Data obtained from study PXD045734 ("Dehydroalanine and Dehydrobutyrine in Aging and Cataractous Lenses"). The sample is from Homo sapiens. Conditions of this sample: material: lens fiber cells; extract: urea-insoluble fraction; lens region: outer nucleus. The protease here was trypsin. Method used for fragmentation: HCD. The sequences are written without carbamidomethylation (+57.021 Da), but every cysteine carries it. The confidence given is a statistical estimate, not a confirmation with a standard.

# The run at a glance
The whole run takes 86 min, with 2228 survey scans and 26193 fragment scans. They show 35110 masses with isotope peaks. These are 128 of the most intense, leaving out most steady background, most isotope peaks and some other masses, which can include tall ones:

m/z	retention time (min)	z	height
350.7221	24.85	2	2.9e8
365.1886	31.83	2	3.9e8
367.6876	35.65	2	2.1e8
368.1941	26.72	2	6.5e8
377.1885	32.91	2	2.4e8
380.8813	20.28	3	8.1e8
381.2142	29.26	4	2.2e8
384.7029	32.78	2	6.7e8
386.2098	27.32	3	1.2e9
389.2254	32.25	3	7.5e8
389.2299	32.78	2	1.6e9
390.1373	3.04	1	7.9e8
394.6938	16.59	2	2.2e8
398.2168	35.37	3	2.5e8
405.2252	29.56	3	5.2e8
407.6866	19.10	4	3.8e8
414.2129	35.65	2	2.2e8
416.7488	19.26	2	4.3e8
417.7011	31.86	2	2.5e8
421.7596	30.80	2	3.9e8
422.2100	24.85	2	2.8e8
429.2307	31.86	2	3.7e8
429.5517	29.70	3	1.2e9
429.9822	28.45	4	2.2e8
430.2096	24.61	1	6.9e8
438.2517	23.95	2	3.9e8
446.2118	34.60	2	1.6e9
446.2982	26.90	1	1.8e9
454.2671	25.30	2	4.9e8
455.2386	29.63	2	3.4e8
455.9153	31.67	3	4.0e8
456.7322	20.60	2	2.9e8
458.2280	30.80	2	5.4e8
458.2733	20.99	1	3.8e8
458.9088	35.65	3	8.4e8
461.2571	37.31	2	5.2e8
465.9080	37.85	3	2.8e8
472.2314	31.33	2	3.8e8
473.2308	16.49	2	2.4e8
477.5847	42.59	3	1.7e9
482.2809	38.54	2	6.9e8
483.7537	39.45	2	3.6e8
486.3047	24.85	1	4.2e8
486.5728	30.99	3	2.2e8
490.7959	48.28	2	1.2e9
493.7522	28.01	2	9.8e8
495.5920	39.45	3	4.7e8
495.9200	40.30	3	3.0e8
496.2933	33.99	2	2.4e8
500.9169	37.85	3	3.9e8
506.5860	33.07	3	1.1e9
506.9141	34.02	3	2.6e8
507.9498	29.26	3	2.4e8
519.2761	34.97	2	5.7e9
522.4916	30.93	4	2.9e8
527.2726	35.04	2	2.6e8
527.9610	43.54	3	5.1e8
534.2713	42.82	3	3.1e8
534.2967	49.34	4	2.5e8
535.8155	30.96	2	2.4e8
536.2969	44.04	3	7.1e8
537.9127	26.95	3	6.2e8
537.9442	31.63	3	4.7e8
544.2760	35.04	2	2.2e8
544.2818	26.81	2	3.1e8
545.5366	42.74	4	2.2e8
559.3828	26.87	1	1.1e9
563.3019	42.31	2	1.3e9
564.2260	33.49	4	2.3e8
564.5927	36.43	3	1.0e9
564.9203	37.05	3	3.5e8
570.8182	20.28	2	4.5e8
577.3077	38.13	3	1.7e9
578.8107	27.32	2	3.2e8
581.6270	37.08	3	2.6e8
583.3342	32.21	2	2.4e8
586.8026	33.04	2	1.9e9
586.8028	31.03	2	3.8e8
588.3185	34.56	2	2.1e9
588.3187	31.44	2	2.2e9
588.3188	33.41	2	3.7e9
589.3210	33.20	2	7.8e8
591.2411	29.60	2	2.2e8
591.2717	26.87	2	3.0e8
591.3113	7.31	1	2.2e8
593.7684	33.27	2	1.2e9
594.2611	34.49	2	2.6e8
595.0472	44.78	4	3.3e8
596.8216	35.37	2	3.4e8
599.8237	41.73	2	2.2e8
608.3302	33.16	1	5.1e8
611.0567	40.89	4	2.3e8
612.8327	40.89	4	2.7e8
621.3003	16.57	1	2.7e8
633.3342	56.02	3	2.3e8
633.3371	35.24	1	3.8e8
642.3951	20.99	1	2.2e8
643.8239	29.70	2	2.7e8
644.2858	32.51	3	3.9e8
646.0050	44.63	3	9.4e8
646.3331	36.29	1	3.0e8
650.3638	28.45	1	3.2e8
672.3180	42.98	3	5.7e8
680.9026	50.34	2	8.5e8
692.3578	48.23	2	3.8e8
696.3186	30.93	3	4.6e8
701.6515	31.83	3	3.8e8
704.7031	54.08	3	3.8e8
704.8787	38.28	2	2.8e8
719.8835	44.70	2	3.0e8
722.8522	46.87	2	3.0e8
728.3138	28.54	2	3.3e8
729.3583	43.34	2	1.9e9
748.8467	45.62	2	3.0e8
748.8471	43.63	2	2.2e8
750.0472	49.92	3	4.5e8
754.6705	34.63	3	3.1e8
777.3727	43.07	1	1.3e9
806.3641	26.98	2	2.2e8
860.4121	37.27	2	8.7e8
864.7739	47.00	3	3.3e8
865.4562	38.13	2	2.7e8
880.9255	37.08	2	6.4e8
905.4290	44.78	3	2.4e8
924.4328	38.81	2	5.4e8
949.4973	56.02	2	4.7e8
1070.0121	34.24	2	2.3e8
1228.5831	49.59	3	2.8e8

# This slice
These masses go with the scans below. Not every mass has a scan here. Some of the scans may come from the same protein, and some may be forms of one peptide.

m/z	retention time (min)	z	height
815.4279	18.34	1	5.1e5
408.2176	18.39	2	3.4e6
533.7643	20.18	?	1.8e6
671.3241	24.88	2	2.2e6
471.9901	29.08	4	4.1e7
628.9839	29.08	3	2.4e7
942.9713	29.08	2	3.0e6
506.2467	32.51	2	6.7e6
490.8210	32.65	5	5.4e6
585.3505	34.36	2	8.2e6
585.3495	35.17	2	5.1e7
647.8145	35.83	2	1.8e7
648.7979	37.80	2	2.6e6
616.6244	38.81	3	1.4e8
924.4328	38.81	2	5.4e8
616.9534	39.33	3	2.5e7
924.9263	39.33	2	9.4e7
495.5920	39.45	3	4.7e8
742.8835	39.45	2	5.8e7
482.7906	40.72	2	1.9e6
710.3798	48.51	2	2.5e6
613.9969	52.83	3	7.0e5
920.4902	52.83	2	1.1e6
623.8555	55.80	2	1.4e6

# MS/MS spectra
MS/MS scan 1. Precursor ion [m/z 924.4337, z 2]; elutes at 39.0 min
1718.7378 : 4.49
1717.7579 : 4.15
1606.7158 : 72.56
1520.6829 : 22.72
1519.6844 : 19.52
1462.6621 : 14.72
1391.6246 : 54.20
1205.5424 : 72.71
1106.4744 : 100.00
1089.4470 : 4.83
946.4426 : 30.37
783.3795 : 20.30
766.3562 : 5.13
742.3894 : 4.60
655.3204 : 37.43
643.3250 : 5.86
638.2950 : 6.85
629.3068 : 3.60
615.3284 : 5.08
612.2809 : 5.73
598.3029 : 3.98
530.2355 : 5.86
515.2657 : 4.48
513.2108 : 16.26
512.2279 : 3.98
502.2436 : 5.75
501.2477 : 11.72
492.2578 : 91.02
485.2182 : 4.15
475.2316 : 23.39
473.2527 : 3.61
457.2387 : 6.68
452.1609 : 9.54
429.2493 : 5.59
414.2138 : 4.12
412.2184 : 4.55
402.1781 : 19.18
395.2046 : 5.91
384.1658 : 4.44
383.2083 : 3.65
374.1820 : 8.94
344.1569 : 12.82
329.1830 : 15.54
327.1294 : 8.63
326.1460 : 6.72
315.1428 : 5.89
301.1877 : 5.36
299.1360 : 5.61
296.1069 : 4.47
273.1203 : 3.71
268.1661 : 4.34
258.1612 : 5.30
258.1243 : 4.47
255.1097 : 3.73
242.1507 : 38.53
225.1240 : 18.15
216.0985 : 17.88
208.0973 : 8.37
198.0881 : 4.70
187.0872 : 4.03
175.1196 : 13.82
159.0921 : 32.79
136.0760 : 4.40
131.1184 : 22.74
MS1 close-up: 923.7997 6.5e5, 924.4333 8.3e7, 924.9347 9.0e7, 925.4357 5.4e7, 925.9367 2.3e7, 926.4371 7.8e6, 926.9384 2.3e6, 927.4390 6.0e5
Peak annotations: 175.1196 [y1 +R] | 395.2046 [y3 +GY] | 492.2578 [y4 +P] | 655.3204 [y5 +Y] | 783.3795 [y6 +Q] | 946.4426 [y7 +Y] | 1106.4744 [y8 +C] | 1205.5424 [y9 +V] | 1391.6246 [y10 +W] | 1462.6621 [y11 +A] | 1519.6844 [y12 +G] | 1606.7158 [y13 +S] | 242.1507 [b2 +IQ] | 329.1830 [b3 +S] | 457.2387 [b5 +GA] | 643.3250 [b6 +W] | 742.3894 [b7 +V] | 475.2316 [y4-NH3] | 638.2950 [y5-NH3] | 766.3562 [y6-NH3] | 1089.4470 [y8-NH3] | 1717.7579 [y14-NH3] | 225.1240 [b2-NH3] | 301.1877 [a3] | 429.2493 [a5] | 615.3284 [a6] | 198.0881 [QS-H2O internal] | 216.0985 [QS internal] | 255.1097 [QSG-H2O internal] | 258.1243 [AW internal] | 273.1203 [QSG internal] | 344.1569 [QSGA internal] | 402.1781 [SGAW internal] | 414.2138 [GAWV internal] | 452.1609 [CYQ internal] | 136.0760 [immonium Y] | 159.0921 [immonium W] | 1520.6829 [y12 13C]
Putative IDs:
  IQSGAWVCYQYPGYR (confidence 0.99)
Protein: Beta-crystallin A3 (CRYBA1, P05813)

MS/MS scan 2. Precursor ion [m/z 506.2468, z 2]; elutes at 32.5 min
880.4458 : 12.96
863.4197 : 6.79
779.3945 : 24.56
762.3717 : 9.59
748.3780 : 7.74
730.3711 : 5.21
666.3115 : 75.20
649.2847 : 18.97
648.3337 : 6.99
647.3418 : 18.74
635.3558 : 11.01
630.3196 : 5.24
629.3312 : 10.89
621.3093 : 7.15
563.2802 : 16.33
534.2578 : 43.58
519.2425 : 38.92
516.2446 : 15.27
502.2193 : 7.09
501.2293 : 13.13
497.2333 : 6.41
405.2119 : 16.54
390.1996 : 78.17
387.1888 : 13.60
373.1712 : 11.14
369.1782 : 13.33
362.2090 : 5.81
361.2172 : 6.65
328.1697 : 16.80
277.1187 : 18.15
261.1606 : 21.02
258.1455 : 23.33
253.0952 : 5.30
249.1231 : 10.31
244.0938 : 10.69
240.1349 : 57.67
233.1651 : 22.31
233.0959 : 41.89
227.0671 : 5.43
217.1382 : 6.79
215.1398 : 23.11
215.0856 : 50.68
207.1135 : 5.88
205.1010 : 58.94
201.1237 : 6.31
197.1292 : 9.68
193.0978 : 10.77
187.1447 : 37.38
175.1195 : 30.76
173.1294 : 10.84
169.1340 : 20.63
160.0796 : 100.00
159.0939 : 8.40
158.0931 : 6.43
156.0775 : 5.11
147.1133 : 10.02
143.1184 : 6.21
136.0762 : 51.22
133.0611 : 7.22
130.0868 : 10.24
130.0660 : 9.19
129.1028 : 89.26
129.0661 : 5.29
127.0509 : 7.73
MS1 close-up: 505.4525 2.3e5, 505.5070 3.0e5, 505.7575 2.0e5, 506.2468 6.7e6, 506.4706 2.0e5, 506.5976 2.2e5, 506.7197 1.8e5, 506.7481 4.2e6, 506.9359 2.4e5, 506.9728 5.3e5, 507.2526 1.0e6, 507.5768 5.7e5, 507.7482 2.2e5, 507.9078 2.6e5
Peak annotations: 133.0611 [y1 +N] | 390.1996 [y3 +KE] | 519.2425 [y4 +E] | 666.3115 [y5 +F] | 779.3945 [y6 +I] | 880.4458 [y7 +T] | 233.0959 [b2 +MT] | 244.0938 [y2-H2O] | 373.1712 [y3-NH3] | 501.2293 [y4-H2O] | 502.2193 [y4-NH3] | 649.2847 [y5-NH3] | 762.3717 [y6-NH3] | 863.4197 [y7-NH3] | 215.0856 [b2-H2O] | 328.1697 [b3-H2O] | 205.1010 [a2] | 362.2090 [TIF internal] | 369.1782 [EKE-H2O internal] | 387.1888 [EKE internal] | 405.2119 [FEK internal] | 534.2578 [FEKE internal]
Putative IDs:
  MTIFEKEN (confidence 0.99)
Protein: Beta-crystallin A3 (CRYBA1, P05813)

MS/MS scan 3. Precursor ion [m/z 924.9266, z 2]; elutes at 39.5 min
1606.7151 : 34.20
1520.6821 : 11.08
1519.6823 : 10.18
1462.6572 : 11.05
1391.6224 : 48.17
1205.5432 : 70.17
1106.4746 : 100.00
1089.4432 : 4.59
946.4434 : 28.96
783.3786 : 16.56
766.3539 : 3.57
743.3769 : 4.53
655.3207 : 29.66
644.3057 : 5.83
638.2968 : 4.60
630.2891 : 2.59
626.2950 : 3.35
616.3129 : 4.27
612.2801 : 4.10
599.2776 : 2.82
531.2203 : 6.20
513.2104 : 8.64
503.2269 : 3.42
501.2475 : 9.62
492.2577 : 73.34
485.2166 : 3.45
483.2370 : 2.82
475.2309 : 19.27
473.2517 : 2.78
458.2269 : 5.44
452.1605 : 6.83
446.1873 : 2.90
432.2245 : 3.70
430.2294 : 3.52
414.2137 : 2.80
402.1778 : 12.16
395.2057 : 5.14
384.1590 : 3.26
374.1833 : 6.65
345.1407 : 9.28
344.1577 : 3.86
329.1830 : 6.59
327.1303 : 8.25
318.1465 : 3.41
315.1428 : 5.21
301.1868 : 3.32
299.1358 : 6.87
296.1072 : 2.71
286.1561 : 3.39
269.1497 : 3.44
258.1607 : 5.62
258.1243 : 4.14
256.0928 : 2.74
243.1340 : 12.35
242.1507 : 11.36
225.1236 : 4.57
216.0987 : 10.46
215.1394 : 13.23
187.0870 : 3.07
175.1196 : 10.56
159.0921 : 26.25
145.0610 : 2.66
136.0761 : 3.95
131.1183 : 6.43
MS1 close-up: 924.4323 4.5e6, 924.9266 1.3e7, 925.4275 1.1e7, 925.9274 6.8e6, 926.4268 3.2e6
Against scan 1, the neutral mass is about 0.99 Da heavier. Shared peaks include that scan's y6, y7, y8, y9, y10, y11, y12 and y13. Shifted by that mass: scan 1's b2 to 243.1340, b5 to 458.2269, b6 to 644.3057, b7 to 743.3769.
Peak annotations: 175.1196 [y1 +R] | 395.2057 [y3 +GY] | 492.2577 [y4 +P] | 655.3207 [y5 +Y] | 783.3786 [y6 +Q] | 946.4434 [y7 +Y] | 1106.4746 [y8 +C] | 1205.5432 [y9 +V] | 1391.6224 [y10 +W] | 1462.6572 [y11 +A] | 1519.6823 [y12 +G] | 1606.7151 [y13 +S] | 243.1340 [b2 +IQ(deam)] | 458.2269 [b5 +SGA] | 644.3057 [b6 +W] | 743.3769 [b7 +V] | 475.2309 [y4-NH3] | 638.2968 [y5-NH3] | 766.3539 [y6-NH3] | 1089.4432 [y8-NH3] | 225.1236 [b2-H2O] | 626.2950 [b6-H2O] | 215.1394 [a2] | 430.2294 [a5] | 616.3129 [a6] | 145.0610 [SG internal] | 216.0987 [SGA internal] | 258.1243 [AW internal] | 258.1607 [WV-CO internal] | 286.1561 [WV internal] | 318.1465 [YPG internal] | 345.1407 [Q(deam)SGA internal] | 402.1778 [SGAW internal] | 414.2137 [GAWV internal] | 446.1873 [WVC internal] | 452.1605 [CYQ internal] | 136.0761 [immonium Y] | 159.0921 [immonium W] | 1520.6821 [y12 13C]
Putative IDs:
  IQ(deam)SGAWVCYQYPGYR (confidence 0.98)
Protein: Beta-crystallin A3 (CRYBA1, P05813)

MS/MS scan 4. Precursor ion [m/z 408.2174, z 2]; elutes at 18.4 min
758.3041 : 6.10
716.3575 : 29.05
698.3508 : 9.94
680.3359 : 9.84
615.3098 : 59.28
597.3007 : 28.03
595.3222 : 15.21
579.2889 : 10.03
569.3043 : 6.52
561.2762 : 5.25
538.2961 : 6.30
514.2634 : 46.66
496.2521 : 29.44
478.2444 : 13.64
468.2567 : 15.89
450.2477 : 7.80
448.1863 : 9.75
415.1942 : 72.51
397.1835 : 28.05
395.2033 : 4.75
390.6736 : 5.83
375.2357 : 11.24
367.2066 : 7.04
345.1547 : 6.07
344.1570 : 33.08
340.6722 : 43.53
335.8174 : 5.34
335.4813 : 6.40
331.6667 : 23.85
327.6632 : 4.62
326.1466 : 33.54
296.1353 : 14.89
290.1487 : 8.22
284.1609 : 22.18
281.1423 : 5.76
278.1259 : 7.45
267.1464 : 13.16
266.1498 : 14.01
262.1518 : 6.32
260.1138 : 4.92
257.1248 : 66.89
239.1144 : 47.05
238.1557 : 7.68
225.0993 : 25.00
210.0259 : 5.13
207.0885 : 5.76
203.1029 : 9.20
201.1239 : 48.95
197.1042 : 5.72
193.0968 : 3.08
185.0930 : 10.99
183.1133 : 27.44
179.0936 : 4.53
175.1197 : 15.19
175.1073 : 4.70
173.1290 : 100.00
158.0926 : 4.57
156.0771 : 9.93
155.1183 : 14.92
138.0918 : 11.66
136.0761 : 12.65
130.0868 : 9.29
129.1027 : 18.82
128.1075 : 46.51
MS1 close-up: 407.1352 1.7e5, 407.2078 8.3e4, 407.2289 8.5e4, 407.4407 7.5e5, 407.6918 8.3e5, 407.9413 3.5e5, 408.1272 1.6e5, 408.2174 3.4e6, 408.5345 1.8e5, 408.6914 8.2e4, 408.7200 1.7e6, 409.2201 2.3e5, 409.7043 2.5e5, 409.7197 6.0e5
Peak annotations: 257.1248 [y2 +HT] | 344.1570 [y3 +S] | 415.1942 [y4 +A] | 514.2634 [y5 +V] | 615.3098 [y6 +T] | 716.3575 [y7 +T] | 201.1239 [b2 +VT] | 239.1144 [y2-H2O] | 326.1466 [y3-H2O] | 397.1835 [y4-H2O] | 496.2521 [y5-H2O] | 597.3007 [y6-H2O] | 698.3508 [y7-H2O] | 183.1133 [b2-H2O] | 284.1609 [b3-H2O] | 173.1290 [a2] | 175.1073 [TT-CO internal] | 185.0930 [TT-H2O internal] | 197.1042 [SH-CO internal] | 203.1029 [TT internal] | 207.0885 [SH-H2O internal] | 225.0993 [SH internal] | 278.1259 [ASH-H2O internal] | 296.1353 [ASH internal] | 395.2033 [VASH internal]
Putative IDs:
  VTTVASHT (confidence 0.99)
Protein: Clusterin (CLU, P10909)

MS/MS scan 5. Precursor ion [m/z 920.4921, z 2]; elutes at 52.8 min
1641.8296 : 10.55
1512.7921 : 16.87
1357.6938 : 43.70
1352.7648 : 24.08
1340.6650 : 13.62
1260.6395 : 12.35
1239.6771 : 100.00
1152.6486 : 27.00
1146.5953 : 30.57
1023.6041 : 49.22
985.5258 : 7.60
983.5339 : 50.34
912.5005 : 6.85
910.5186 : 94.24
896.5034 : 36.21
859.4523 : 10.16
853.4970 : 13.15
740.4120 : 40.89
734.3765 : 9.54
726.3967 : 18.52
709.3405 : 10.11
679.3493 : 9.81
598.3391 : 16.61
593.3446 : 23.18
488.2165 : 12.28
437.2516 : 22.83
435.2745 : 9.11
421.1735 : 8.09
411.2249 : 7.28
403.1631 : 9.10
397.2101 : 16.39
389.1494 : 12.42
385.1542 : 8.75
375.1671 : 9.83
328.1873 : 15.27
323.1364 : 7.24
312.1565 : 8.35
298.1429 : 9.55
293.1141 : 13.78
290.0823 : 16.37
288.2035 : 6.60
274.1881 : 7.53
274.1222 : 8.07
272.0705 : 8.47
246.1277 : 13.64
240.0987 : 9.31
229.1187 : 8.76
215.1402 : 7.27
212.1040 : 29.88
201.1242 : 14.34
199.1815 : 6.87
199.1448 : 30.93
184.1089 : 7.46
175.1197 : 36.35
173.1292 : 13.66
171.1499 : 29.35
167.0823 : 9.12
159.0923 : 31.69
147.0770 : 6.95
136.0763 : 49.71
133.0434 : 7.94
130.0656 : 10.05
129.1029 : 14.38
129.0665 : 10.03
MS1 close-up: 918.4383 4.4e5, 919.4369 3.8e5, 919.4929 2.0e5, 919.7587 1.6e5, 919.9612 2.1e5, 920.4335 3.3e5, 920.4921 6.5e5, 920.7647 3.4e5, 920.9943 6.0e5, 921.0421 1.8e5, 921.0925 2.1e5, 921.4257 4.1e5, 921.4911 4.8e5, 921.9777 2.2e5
Peak annotations: 175.1197 [y1 +R] | 274.1881 [y2 +V] | 437.2516 [y3 +Y] | 593.3446 [y5 +GV] | 740.4120 [y6 +F] | 853.4970 [y7 +I] | 910.5186 [y8 +G] | 1023.6041 [y9 +L] | 1152.6486 [y10 +E] | 1239.6771 [y11 +S] | 1352.7648 [y12 +I] | 1512.7921 [y13 +C] | 1641.8296 [y14 +Q(deam)] | 199.1448 [b2 +VV] | 328.1873 [b3 +Q(deam)] | 488.2165 [b4 +C] | 171.1499 [a2] | 173.1292 [IS-CO internal] | 201.1242 [IS internal] | 229.1187 [VQ(deam) internal] | 246.1277 [CI-CO internal] | 274.1222 [CI internal] | 290.0823 [Q(deam)C internal] | 389.1494 [VQ(deam)C internal] | 403.1631 [Q(deam)CI internal] | 133.0434 [immonium C(cam)] | 136.0763 [immonium Y]
Putative IDs:
  VVQ(deam)CISELGIFGVYVR (confidence 0.99)
Protein: Glutathione synthetase (GSS, P48637)

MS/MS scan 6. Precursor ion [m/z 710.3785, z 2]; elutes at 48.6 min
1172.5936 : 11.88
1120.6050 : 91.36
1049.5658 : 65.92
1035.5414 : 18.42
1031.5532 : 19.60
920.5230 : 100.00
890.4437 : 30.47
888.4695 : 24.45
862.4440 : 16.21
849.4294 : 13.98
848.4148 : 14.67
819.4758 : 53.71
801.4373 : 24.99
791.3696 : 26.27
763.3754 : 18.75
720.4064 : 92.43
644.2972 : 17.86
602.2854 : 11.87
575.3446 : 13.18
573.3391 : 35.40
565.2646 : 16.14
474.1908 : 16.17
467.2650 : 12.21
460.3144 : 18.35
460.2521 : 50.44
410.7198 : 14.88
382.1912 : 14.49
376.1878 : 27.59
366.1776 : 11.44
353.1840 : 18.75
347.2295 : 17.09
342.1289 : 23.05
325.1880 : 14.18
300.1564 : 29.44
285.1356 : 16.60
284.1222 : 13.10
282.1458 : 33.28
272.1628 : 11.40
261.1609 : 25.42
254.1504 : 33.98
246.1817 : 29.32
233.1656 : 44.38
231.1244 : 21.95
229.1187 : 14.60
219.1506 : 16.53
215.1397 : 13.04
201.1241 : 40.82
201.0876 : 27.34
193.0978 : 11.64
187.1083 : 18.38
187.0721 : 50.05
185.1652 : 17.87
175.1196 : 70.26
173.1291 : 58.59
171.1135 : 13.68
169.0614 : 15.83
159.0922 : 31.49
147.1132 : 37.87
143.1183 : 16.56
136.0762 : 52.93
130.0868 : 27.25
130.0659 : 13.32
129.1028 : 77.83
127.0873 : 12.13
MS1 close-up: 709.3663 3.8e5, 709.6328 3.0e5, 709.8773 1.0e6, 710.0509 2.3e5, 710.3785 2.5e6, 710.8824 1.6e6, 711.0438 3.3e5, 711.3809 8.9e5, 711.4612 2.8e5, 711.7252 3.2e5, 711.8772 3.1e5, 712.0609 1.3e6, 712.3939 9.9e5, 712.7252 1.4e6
Peak annotations: 175.1196 [y1 +R] | 460.2521 [y4 +GLN(deam)] | 573.3391 [y5 +L] | 720.4064 [y6 +F] | 819.4758 [y7 +V] | 920.5230 [y8 +T] | 1049.5658 [y9 +Q(deam)] | 1120.6050 [y10 +A] | 187.0721 [b2 +EG] | 300.1564 [b3 +I] | 1031.5532 [y9-H2O] | 169.0614 [b2-H2O] | 282.1458 [b3-H2O] | 353.1840 [b4-H2O] | 272.1628 [a3]
Putative IDs:
  EGIAQ(deam)TVFLGLN(deam)R (confidence 0.99)
Protein: Glutathione synthetase (GSS, P48637)

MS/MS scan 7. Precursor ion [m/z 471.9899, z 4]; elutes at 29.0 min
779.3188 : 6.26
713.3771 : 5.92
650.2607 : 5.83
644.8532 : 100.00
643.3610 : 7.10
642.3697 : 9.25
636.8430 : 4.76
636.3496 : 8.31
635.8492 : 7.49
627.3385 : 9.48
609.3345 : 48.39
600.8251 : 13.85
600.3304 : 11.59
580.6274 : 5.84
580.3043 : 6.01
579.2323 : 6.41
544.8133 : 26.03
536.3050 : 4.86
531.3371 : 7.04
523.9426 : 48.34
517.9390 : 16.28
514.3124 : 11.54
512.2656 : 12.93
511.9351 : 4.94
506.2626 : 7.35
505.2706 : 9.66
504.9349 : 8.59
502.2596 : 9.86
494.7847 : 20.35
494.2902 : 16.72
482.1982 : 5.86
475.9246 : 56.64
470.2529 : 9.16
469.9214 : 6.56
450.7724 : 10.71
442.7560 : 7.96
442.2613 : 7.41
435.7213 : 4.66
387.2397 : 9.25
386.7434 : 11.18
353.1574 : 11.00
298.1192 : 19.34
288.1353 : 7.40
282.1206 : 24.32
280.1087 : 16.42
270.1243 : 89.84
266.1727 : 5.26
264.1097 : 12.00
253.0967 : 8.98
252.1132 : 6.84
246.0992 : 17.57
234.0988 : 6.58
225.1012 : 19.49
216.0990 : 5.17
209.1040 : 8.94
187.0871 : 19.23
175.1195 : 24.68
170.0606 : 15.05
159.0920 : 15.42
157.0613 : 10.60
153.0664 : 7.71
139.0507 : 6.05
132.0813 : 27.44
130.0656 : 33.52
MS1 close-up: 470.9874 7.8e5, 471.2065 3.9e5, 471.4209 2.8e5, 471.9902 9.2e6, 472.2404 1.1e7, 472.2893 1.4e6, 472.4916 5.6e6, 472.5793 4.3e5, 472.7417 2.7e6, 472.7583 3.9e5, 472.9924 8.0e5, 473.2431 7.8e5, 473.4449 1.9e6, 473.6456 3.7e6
Peak annotations: 175.1195 [y1 +R] | 531.3371 [y4 +SIR] | 266.1727 [y4²⁺] | 386.7434 [y6²⁺ +IQ] | 450.7724 [y7²⁺ +Q] | 494.2902 [y8²⁺ +S] | 544.8133 [y9²⁺ +T] | 609.3345 [y10²⁺ +Q(deam)] | 644.8532 [y11²⁺ +A] | 713.3771 [y12²⁺ +H] | 475.9246 [y12³⁺] | 504.9349 [y13³⁺ +S] | 523.9426 [y14³⁺ +G] | 514.3124 [y4-NH3] | 642.3697 [y5-NH3] | 442.2613 [y7-NH3²⁺] | 536.3050 [y9-NH3²⁺] | 600.3304 [y10-H2O²⁺] | 600.8251 [y10-NH3²⁺] | 635.8492 [y11-H2O²⁺] | 298.1192 [b2-H2O] | 579.2323 [b5-H2O] | 779.3188 [b7-H2O] | 288.1353 [a2] | 209.1040 [HA internal] | 216.0990 [SQ internal] | 264.1097 [GSH-H2O internal] | 282.1206 [GSH internal] | 353.1574 [GSHA internal] | 159.0920 [immonium W] | 505.2706 [y13³⁺ 13C] | 636.3496 [y11-H2O²⁺ 13C]
Putative IDs:
  EWGSHAQ(deam)TSQIQSIRR (confidence 0.99)
Protein: Beta-crystallin A3 (CRYBA1, P05813)

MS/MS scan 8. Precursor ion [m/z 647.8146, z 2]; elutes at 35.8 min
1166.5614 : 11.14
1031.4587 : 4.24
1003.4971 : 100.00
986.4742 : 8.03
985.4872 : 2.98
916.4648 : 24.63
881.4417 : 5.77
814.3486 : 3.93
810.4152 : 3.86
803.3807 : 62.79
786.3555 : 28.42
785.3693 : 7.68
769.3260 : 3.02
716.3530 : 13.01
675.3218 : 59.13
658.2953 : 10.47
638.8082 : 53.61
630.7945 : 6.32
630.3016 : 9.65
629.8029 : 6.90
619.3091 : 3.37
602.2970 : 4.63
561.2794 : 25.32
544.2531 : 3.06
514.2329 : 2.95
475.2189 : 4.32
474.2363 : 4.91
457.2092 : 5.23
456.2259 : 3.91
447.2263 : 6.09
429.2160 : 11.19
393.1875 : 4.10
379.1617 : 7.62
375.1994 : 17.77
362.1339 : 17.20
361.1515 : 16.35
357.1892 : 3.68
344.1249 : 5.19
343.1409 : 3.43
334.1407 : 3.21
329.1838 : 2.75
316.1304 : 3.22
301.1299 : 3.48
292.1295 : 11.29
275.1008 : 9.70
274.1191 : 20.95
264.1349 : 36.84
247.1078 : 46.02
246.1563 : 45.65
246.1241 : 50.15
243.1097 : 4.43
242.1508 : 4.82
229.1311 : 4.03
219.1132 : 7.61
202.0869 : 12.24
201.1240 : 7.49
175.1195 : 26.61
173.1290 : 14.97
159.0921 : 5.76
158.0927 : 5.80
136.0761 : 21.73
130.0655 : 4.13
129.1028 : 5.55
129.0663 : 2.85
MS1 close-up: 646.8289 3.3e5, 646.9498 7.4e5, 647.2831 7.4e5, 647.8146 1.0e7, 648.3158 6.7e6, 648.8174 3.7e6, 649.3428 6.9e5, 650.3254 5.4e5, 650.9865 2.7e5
Peak annotations: 175.1195 [y1 +R] | 246.1563 [y2 +A] | 375.1994 [y3 +E] | 561.2794 [y4 +W] | 675.3218 [y5 +N] | 803.3807 [y6 +Q] | 916.4648 [y7 +L] | 1003.4971 [y8 +S] | 1166.5614 [y9 +Y] | 292.1295 [b2 +QY] | 379.1617 [b3 +S] | 158.0927 [y1-NH3] | 229.1311 [y2-NH3] | 357.1892 [y3-H2O] | 544.2531 [y4-NH3] | 658.2953 [y5-NH3] | 785.3693 [y6-H2O] | 786.3555 [y6-NH3] | 393.1875 [y6-H2O²⁺] | 985.4872 [y8-H2O] | 986.4742 [y8-NH3] | 274.1191 [b2-H2O] | 275.1008 [b2-NH3] | 361.1515 [b3-H2O] | 362.1339 [b3-NH3] | 474.2363 [b4-H2O] | 475.2189 [b4-NH3] | 602.2970 [b5-H2O] | 1031.4587 [b8-H2O] | 264.1349 [a2] | 638.8082 [prec-H2O²⁺] | 173.1290 [SL-CO internal] | 201.1240 [SL internal] | 242.1508 [LQ internal] | 243.1097 [QN internal] | 301.1299 [NW internal] | 316.1304 [WE internal] | 329.1838 [SLQ internal] | 136.0761 [immonium Y] | 159.0921 [immonium W]
Putative IDs:
  QYSLQNWEAR (confidence 0.99)
Protein: Glutathione synthetase (GSS, P48637)

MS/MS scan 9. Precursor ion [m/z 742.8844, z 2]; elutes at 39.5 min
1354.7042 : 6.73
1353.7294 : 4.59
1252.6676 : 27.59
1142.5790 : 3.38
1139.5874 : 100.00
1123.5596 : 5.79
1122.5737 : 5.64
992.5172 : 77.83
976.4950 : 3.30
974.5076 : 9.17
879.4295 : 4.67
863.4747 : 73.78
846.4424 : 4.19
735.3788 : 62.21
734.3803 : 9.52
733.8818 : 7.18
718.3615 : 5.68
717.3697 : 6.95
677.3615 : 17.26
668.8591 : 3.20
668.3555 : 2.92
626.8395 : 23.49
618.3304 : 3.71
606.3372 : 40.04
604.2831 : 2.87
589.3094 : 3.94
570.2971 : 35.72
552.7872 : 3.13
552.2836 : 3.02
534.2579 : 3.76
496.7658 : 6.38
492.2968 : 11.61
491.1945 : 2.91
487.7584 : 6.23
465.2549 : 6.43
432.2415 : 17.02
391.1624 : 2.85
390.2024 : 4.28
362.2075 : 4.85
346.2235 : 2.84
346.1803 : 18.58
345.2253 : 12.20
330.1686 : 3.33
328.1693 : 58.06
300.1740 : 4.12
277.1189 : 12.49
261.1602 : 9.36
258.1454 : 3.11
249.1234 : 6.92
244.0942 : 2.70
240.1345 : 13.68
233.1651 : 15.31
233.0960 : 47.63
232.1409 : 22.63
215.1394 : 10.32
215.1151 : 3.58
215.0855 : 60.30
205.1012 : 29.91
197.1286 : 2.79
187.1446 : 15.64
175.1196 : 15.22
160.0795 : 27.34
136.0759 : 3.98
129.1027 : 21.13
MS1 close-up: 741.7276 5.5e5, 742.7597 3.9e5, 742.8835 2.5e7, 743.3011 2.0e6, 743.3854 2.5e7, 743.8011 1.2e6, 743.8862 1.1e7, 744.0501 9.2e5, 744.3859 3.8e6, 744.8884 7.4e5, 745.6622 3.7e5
Compared with scan 2, this peptide measures about 473.28 Da heavier. Shared peaks include scan 2's b2. Shifted by that mass: scan 2's y1 to 606.3372 (y5 here), y3 to 863.4747 (y7 here), y4 to 992.5172 (y8 here), y5 to 1139.5874 (y9 here), y6 to 1252.6676 (y10 here).
Peak annotations: 175.1196 [y1 +R] | 232.1409 [y2 +G] | 345.2253 [y3 +I] | 492.2968 [y4 +F] | 606.3372 [y5 +N] | 735.3788 [y6 +E] | 863.4747 [y7 +K] | 432.2415 [y7²⁺] | 992.5172 [y8 +E] | 496.7658 [y8²⁺] | 1139.5874 [y9 +F] | 570.2971 [y9²⁺] | 1252.6676 [y10 +I] | 626.8395 [y10²⁺] | 1353.7294 [y11 +T] | 677.3615 [y11²⁺] | 233.0960 [b2 +MT] | 346.1803 [b3 +I] | 879.4295 [b7] | 215.1151 [y2-NH3] | 589.3094 [y5-NH3] | 717.3697 [y6-H2O] | 846.4424 [y7-NH3] | 974.5076 [y8-H2O] | 487.7584 [y8-H2O²⁺] | 618.3304 [y10-NH3²⁺] | 668.3555 [y11-H2O²⁺] | 215.0855 [b2-H2O] | 328.1693 [b3-H2O] | 604.2831 [b5-H2O] | 205.1012 [a2] | 733.8818 [prec-H2O²⁺] | 187.1446 [TI-CO internal] | 197.1286 [TI-H2O internal] | 215.1394 [TI internal] | 233.1651 [IF-CO internal] | 240.1345 [EK-H2O internal] | 244.0942 [EN internal] | 249.1234 [FE-CO internal] | 258.1454 [EK internal] | 261.1602 [IF internal] | 277.1189 [FE internal] | 362.2075 [TIF internal] | 390.2024 [IFE internal] | 391.1624 [ENF internal] | 534.2579 [FEKE internal] | 668.8591 [y11-H2O²⁺ 13C] | 734.3803 [prec-H2O²⁺ 13C]
Putative IDs:
  MTIFEKENFIGR (confidence 0.99)
Protein: Beta-crystallin A3 (CRYBA1, P05813)

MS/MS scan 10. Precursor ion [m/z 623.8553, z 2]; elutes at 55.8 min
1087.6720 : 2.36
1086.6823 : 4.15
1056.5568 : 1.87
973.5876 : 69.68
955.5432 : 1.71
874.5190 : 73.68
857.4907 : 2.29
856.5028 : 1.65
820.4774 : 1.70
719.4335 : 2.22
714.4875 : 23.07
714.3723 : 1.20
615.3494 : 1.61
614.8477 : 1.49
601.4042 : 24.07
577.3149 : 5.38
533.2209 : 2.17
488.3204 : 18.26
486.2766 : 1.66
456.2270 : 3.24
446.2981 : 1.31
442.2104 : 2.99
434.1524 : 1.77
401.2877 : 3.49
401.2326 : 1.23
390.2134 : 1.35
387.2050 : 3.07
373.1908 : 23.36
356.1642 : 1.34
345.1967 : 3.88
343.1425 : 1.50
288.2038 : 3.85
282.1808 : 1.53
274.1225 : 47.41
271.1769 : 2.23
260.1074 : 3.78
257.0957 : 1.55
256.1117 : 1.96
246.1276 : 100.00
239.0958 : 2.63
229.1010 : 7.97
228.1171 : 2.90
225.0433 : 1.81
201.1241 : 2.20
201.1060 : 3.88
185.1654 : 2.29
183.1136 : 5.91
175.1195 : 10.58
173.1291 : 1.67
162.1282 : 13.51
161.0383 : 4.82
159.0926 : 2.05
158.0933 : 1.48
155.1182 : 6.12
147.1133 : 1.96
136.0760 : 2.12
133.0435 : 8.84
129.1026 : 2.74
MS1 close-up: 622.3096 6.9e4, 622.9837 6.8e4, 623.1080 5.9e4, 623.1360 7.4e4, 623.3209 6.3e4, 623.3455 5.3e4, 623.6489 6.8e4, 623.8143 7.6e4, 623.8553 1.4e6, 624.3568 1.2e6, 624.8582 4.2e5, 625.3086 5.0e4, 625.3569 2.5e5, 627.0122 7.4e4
Peak annotations: 175.1195 [y1 +R] | 288.2038 [y2 +I] | 874.5190 [y7] | 973.5876 [y8 +V] | 1086.6823 [y9 +L] | 274.1225 [b2 +CL] | 373.1908 [b3 +V] | 158.0933 [y1-NH3] | 271.1769 [y2-NH3] | 856.5028 [y7-H2O] | 857.4907 [y7-NH3] | 256.1117 [b2-H2O] | 442.2104 [b4-H2O] | 133.0435 [a1] | 246.1276 [a2] | 345.1967 [a3] | 614.8477 [prec-H2O²⁺] | 173.1291 [SL-CO internal] | 183.1136 [SL-H2O internal] | 201.1241 [SL internal] | 387.2050 [ILC internal] | 615.3494 [prec-H2O²⁺ 13C]
Putative IDs:
  CLVSLILCIR (confidence 0.98)
Protein: Mucolipin-3 (MCOLN3, Q8TDD5)

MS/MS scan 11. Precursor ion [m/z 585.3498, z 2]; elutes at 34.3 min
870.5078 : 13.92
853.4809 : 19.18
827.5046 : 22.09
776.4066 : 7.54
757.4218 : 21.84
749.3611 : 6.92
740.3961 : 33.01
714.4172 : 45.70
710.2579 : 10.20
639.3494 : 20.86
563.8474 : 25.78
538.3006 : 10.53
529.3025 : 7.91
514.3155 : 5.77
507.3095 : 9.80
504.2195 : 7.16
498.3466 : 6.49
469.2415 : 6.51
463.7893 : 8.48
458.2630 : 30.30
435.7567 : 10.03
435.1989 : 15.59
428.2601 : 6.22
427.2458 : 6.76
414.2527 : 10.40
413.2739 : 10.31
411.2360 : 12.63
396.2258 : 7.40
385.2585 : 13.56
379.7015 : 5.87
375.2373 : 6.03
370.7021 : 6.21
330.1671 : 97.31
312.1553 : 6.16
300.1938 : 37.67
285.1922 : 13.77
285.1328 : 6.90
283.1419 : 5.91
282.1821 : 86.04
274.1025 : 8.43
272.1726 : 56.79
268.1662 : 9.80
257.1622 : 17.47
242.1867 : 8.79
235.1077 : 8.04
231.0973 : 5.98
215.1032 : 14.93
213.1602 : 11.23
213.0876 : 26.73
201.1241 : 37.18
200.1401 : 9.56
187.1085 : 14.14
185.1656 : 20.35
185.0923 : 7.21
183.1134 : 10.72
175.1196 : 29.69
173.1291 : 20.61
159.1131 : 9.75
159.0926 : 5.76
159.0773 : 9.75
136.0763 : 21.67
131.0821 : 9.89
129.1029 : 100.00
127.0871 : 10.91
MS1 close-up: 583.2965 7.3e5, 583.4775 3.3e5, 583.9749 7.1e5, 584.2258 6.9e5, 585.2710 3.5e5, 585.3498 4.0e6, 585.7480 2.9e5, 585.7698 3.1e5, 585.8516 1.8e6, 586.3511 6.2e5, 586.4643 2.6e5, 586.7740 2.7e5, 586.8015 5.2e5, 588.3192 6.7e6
Peak annotations: 175.1196 [y1 +R] | 272.1726 [y2 +P] | 757.4218 [y6] | 870.5078 [y7 +L] | 435.7567 [y7²⁺] | 201.1241 [b2 +SL] | 300.1938 [b3 +V] | 413.2739 [b4 +L] | 740.3961 [y6-NH3] | 370.7021 [y6-NH3²⁺] | 853.4809 [y7-NH3] | 427.2458 [y7-NH3²⁺] | 183.1134 [b2-H2O] | 282.1821 [b3-H2O] | 173.1291 [a2]
Putative IDs:
  SLVLDLKQ(deam)PR (confidence 0.98)
Protein: Alpha-methylacyl-CoA racemase (AMACR, Q9UHK6)

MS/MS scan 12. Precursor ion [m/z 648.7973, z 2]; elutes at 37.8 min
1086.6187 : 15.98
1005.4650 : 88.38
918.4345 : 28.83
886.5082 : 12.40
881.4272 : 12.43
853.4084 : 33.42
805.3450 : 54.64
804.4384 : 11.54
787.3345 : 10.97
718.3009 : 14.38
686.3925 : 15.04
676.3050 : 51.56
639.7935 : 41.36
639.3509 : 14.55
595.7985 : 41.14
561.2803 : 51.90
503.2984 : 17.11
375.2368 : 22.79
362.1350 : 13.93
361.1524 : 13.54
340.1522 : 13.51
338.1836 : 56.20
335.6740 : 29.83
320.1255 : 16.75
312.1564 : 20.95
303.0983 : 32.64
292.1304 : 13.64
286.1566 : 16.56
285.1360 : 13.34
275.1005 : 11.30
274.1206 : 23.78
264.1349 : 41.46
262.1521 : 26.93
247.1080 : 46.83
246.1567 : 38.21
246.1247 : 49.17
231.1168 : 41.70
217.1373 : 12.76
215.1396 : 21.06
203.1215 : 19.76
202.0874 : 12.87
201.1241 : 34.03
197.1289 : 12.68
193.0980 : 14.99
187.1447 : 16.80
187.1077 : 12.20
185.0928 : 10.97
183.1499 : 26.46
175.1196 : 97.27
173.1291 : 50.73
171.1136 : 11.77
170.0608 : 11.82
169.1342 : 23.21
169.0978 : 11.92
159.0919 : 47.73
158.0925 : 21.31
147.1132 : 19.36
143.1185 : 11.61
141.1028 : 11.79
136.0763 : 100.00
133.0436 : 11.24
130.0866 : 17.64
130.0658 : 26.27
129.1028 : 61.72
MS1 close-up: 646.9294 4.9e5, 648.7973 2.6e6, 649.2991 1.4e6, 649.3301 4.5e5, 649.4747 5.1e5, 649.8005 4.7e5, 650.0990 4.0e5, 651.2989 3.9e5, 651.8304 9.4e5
Against scan 8, the neutral mass is about 1.97 Da heavier. Shared peaks include that scan's b2, y1, y2 and y4. Shifted by that mass: that scan's y6 to 805.3450, y7 to 918.4345, y8 to 1005.4650.
Peak annotations: 175.1196 [y1 +R] | 246.1567 [y2 +A] | 561.2803 [y4 +WE] | 676.3050 [y5 +N(deam)] | 805.3450 [y6 +Q(deam)] | 918.4345 [y7 +L] | 1005.4650 [y8 +S] | 292.1304 [b2 +QY] | 158.0925 [y1-NH3] | 787.3345 [y6-H2O] | 274.1206 [b2-H2O] | 275.1005 [b2-NH3] | 361.1524 [b3-H2O] | 362.1350 [b3-NH3] | 718.3009 [b6-H2O] | 264.1349 [a2] | 639.7935 [prec-H2O²⁺] | 173.1291 [SL-CO internal] | 201.1241 [SL internal] | 136.0763 [immonium Y] | 159.0919 [immonium W]
Putative IDs:
  QYSLQ(deam)N(deam)WEAR (confidence 0.99)
Protein: Glutathione synthetase (GSS, P48637)

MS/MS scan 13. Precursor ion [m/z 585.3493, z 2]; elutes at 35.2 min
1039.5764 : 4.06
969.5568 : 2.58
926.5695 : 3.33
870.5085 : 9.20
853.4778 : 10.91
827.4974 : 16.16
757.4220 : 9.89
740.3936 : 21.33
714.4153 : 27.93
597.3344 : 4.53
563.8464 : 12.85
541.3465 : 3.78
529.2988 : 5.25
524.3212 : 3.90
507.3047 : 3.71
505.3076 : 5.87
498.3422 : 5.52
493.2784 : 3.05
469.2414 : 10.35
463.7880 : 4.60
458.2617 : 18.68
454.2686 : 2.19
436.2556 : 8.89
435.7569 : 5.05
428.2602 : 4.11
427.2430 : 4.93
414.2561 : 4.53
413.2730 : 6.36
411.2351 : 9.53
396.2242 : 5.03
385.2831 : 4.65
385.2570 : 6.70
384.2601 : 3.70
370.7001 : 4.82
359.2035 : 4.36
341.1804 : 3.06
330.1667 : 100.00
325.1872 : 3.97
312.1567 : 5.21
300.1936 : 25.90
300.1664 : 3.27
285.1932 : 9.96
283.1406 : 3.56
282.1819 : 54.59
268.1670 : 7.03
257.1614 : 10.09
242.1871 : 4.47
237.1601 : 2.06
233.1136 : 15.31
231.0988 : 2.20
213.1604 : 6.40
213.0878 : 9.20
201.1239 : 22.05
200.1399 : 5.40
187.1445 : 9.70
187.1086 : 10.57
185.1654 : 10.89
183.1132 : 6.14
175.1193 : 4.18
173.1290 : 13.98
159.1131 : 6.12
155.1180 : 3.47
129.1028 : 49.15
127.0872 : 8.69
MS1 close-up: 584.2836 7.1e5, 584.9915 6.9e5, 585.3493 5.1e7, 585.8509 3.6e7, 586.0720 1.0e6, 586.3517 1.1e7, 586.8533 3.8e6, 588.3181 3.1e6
The same precursor as scan 11. Shared peaks include that scan's b2, b3, b4, y1, y6, y7 and y7²⁺.
Peak annotations: 175.1193 [y1 +R] | 757.4220 [y6] | 870.5085 [y7 +L] | 435.7569 [y7²⁺] | 201.1239 [b2 +SL] | 300.1936 [b3 +V] | 413.2730 [b4 +L] | 740.3936 [y6-NH3] | 370.7001 [y6-NH3²⁺] | 853.4778 [y7-NH3] | 427.2430 [y7-NH3²⁺] | 183.1132 [b2-H2O] | 282.1819 [b3-H2O] | 173.1290 [a2] | 385.2831 [a4]
Putative IDs:
  SLVLDLKQ(deam)PR (confidence 0.90)
Protein: Alpha-methylacyl-CoA racemase (AMACR, Q9UHK6)

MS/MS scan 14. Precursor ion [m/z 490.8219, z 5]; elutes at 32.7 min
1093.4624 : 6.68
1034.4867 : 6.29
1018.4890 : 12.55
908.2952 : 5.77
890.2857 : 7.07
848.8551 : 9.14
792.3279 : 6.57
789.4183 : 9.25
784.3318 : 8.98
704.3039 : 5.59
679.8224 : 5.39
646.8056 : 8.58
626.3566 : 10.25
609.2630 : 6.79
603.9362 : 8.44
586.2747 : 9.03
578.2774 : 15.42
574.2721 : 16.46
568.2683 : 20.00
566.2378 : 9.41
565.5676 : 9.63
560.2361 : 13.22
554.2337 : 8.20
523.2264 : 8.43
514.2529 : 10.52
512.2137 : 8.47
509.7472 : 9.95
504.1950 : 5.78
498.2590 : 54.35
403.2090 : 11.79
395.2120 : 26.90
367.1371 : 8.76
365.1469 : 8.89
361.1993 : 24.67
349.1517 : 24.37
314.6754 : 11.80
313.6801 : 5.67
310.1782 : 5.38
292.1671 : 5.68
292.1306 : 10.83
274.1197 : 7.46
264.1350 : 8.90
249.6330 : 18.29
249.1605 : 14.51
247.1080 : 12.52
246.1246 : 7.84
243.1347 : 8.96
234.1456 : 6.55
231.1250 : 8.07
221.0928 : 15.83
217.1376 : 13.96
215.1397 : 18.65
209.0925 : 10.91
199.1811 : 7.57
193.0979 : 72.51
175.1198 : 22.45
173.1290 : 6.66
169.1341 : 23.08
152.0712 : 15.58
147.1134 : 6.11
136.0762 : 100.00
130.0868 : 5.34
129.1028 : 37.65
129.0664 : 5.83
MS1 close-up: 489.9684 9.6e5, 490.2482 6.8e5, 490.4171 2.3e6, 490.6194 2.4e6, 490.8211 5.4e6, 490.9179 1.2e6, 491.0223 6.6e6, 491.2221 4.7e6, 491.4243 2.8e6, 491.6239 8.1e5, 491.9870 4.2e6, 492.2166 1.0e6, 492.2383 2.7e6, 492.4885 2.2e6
Peak annotations: nothing assigned
Putative IDs: no peptide assigned

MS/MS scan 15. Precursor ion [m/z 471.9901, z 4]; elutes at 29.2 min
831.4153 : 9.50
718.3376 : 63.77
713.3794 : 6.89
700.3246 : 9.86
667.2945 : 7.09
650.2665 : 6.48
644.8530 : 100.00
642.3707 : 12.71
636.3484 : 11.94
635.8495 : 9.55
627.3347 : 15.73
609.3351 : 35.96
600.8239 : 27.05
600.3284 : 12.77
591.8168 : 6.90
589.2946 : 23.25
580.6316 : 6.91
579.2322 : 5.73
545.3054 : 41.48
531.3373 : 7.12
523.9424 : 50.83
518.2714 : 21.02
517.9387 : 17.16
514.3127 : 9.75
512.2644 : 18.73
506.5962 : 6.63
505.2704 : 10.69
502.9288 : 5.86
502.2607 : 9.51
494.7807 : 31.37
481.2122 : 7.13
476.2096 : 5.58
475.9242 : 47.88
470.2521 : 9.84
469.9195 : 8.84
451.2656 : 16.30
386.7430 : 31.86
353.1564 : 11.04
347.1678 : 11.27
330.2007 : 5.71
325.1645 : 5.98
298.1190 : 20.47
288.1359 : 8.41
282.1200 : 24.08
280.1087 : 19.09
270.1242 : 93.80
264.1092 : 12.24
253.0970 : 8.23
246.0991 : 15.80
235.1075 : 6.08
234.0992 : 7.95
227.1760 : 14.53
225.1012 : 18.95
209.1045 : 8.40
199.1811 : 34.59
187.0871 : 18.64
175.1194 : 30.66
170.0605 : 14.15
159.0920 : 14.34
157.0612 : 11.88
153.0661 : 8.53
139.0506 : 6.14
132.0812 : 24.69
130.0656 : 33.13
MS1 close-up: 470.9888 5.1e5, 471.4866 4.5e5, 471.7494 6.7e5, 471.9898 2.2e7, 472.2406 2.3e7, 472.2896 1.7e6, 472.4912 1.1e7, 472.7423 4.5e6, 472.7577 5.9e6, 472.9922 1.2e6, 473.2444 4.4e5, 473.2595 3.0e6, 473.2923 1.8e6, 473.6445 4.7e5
The same precursor as scan 7 and at about the same time. A modification may sit on another residue here, which would move the fragments between the two sites. Recurring here: that scan's y1, y4, y6²⁺, y10²⁺, y11²⁺, y12²⁺, y12³⁺ and y14³⁺.
Peak annotations: 175.1194 [y1 +R] | 531.3373 [y4 +SIR] | 330.2007 [y5²⁺ +Q] | 386.7430 [y6²⁺ +I] | 451.2656 [y7²⁺ +Q(deam)] | 494.7807 [y8²⁺ +S] | 545.3054 [y9²⁺ +T] | 609.3351 [y10²⁺ +Q] | 644.8530 [y11²⁺ +A] | 713.3794 [y12²⁺ +H] | 475.9242 [y12³⁺] | 523.9424 [y14³⁺ +GS] | 514.3127 [y4-NH3] | 642.3707 [y5-NH3] | 600.3284 [y10-H2O²⁺] | 600.8239 [y10-NH3²⁺] | 635.8495 [y11-H2O²⁺] | 298.1190 [b2-H2O] | 579.2322 [b5-H2O] | 650.2665 [b6-H2O] | 288.1359 [a2] | 209.1045 [HA internal] | 264.1092 [GSH-H2O internal] | 282.1200 [GSH internal] | 353.1564 [GSHA internal] | 159.0920 [immonium W] | 636.3484 [y11-H2O²⁺ 13C]
Putative IDs:
  EWGSHAQTSQ(deam)IQSIRR (confidence 0.98)
Protein: Beta-crystallin A3 (CRYBA1, P05813)

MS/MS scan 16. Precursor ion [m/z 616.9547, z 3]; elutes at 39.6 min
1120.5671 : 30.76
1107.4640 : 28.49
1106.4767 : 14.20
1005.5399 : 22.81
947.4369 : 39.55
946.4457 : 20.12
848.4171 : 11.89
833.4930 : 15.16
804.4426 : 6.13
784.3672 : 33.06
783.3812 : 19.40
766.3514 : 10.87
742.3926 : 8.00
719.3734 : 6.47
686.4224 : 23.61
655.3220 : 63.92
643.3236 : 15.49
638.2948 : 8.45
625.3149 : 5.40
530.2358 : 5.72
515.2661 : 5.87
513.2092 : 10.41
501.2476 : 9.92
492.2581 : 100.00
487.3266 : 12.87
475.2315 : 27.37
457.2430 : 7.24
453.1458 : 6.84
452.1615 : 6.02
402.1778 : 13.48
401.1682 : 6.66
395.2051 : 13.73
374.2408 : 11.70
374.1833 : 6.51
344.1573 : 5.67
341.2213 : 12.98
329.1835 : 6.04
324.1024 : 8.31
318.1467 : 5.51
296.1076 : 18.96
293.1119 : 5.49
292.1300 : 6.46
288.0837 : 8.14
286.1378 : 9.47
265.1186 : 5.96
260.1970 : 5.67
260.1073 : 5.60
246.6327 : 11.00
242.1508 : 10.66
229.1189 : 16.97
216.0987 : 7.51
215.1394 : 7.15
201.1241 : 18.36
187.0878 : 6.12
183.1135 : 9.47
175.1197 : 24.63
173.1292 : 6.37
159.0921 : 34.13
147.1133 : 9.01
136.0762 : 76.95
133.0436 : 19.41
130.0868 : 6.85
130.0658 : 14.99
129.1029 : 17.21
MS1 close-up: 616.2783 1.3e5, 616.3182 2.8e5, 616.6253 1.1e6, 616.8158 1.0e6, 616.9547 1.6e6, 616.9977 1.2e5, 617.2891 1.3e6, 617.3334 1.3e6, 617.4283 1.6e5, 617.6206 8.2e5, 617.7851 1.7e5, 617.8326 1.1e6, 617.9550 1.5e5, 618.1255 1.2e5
Peak annotations: 175.1197 [y1 +R] | 395.2051 [y3 +GY] | 492.2581 [y4 +P] | 246.6327 [y4²⁺] | 655.3220 [y5 +Y] | 783.3812 [y6 +Q] | 946.4457 [y7 +Y] | 1106.4767 [y8 +C] | 242.1508 [b2 +IQ] | 329.1835 [b3 +S] | 457.2430 [b5 +GA] | 643.3236 [b6 +W] | 742.3926 [b7 +V] | 475.2315 [y4-NH3] | 638.2948 [y5-NH3] | 766.3514 [y6-NH3] | 625.3149 [b6-H2O] | 216.0987 [QS internal] | 260.1073 [VC internal] | 292.1300 [YQ internal] | 296.1076 [CY-CO internal] | 318.1467 [YPG internal] | 324.1024 [CY internal] | 344.1573 [QSGA internal] | 402.1778 [SGAW internal] | 452.1615 [CYQ internal] | 133.0436 [immonium C(cam)] | 136.0762 [immonium Y] | 159.0921 [immonium W]
Putative IDs:
  IQSGAWVCYQYPGYR selected as M+1 (confidence 0.70)
  IQSGAWVCYQ(deam)YPGYR (confidence 0.20)
Either deamidation, or the instrument picked a heavier isotope.
Protein: Beta-crystallin A3 (CRYBA1, P05813)

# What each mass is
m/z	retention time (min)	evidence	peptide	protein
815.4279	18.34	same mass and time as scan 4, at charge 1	VTTVASHT	CLU
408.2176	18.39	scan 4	VTTVASHT	CLU
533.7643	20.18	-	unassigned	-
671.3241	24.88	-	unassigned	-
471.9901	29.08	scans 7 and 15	EWGSHAQ(deam)TSQIQSIRR	CRYBA1
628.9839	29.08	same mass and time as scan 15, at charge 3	EWGSHAQTSQ(deam)IQSIRR	CRYBA1
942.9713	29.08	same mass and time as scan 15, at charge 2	EWGSHAQTSQ(deam)IQSIRR	CRYBA1
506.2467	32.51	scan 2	MTIFEKEN	CRYBA1
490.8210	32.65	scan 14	unassigned	-
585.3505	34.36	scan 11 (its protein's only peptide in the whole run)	SLVLDLKQ(deam)PR	AMACR (rests on one peptide)
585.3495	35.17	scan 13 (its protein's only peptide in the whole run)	SLVLDLKQ(deam)PR	AMACR (rests on one peptide)
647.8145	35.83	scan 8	QYSLQNWEAR	GSS
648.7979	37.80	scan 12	QYSLQ(deam)N(deam)WEAR	GSS
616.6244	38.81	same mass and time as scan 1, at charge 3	IQSGAWVCYQYPGYR	CRYBA1
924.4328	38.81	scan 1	IQSGAWVCYQYPGYR	CRYBA1
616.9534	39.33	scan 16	IQSGAWVCYQYPGYR selected as M+1 (uncertain)	CRYBA1
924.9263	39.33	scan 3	IQ(deam)SGAWVCYQYPGYR	CRYBA1
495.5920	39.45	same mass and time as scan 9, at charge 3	MTIFEKENFIGR	CRYBA1
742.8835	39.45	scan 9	MTIFEKENFIGR	CRYBA1
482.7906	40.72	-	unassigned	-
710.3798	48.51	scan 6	EGIAQ(deam)TVFLGLN(deam)R	GSS
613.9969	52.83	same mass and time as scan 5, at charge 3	VVQ(deam)CISELGIFGVYVR	GSS
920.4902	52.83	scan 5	VVQ(deam)CISELGIFGVYVR	GSS
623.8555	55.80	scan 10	CLVSLILCIR	MCOLN3

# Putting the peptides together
- Scans 1, 2, 3, 7, 9, 15 and 16: 4 peptides of Beta-crystallin A3 (CRYBA1, P05813). These scans cover residues 126-137, 163-177 and 197-212 of its 215 residues.
- Scans 5, 6, 8 and 12: 3 peptides of Glutathione synthetase (GSS, P48637). These scans cover residues 113-125, 274-283 and 419-434 of its 474 residues.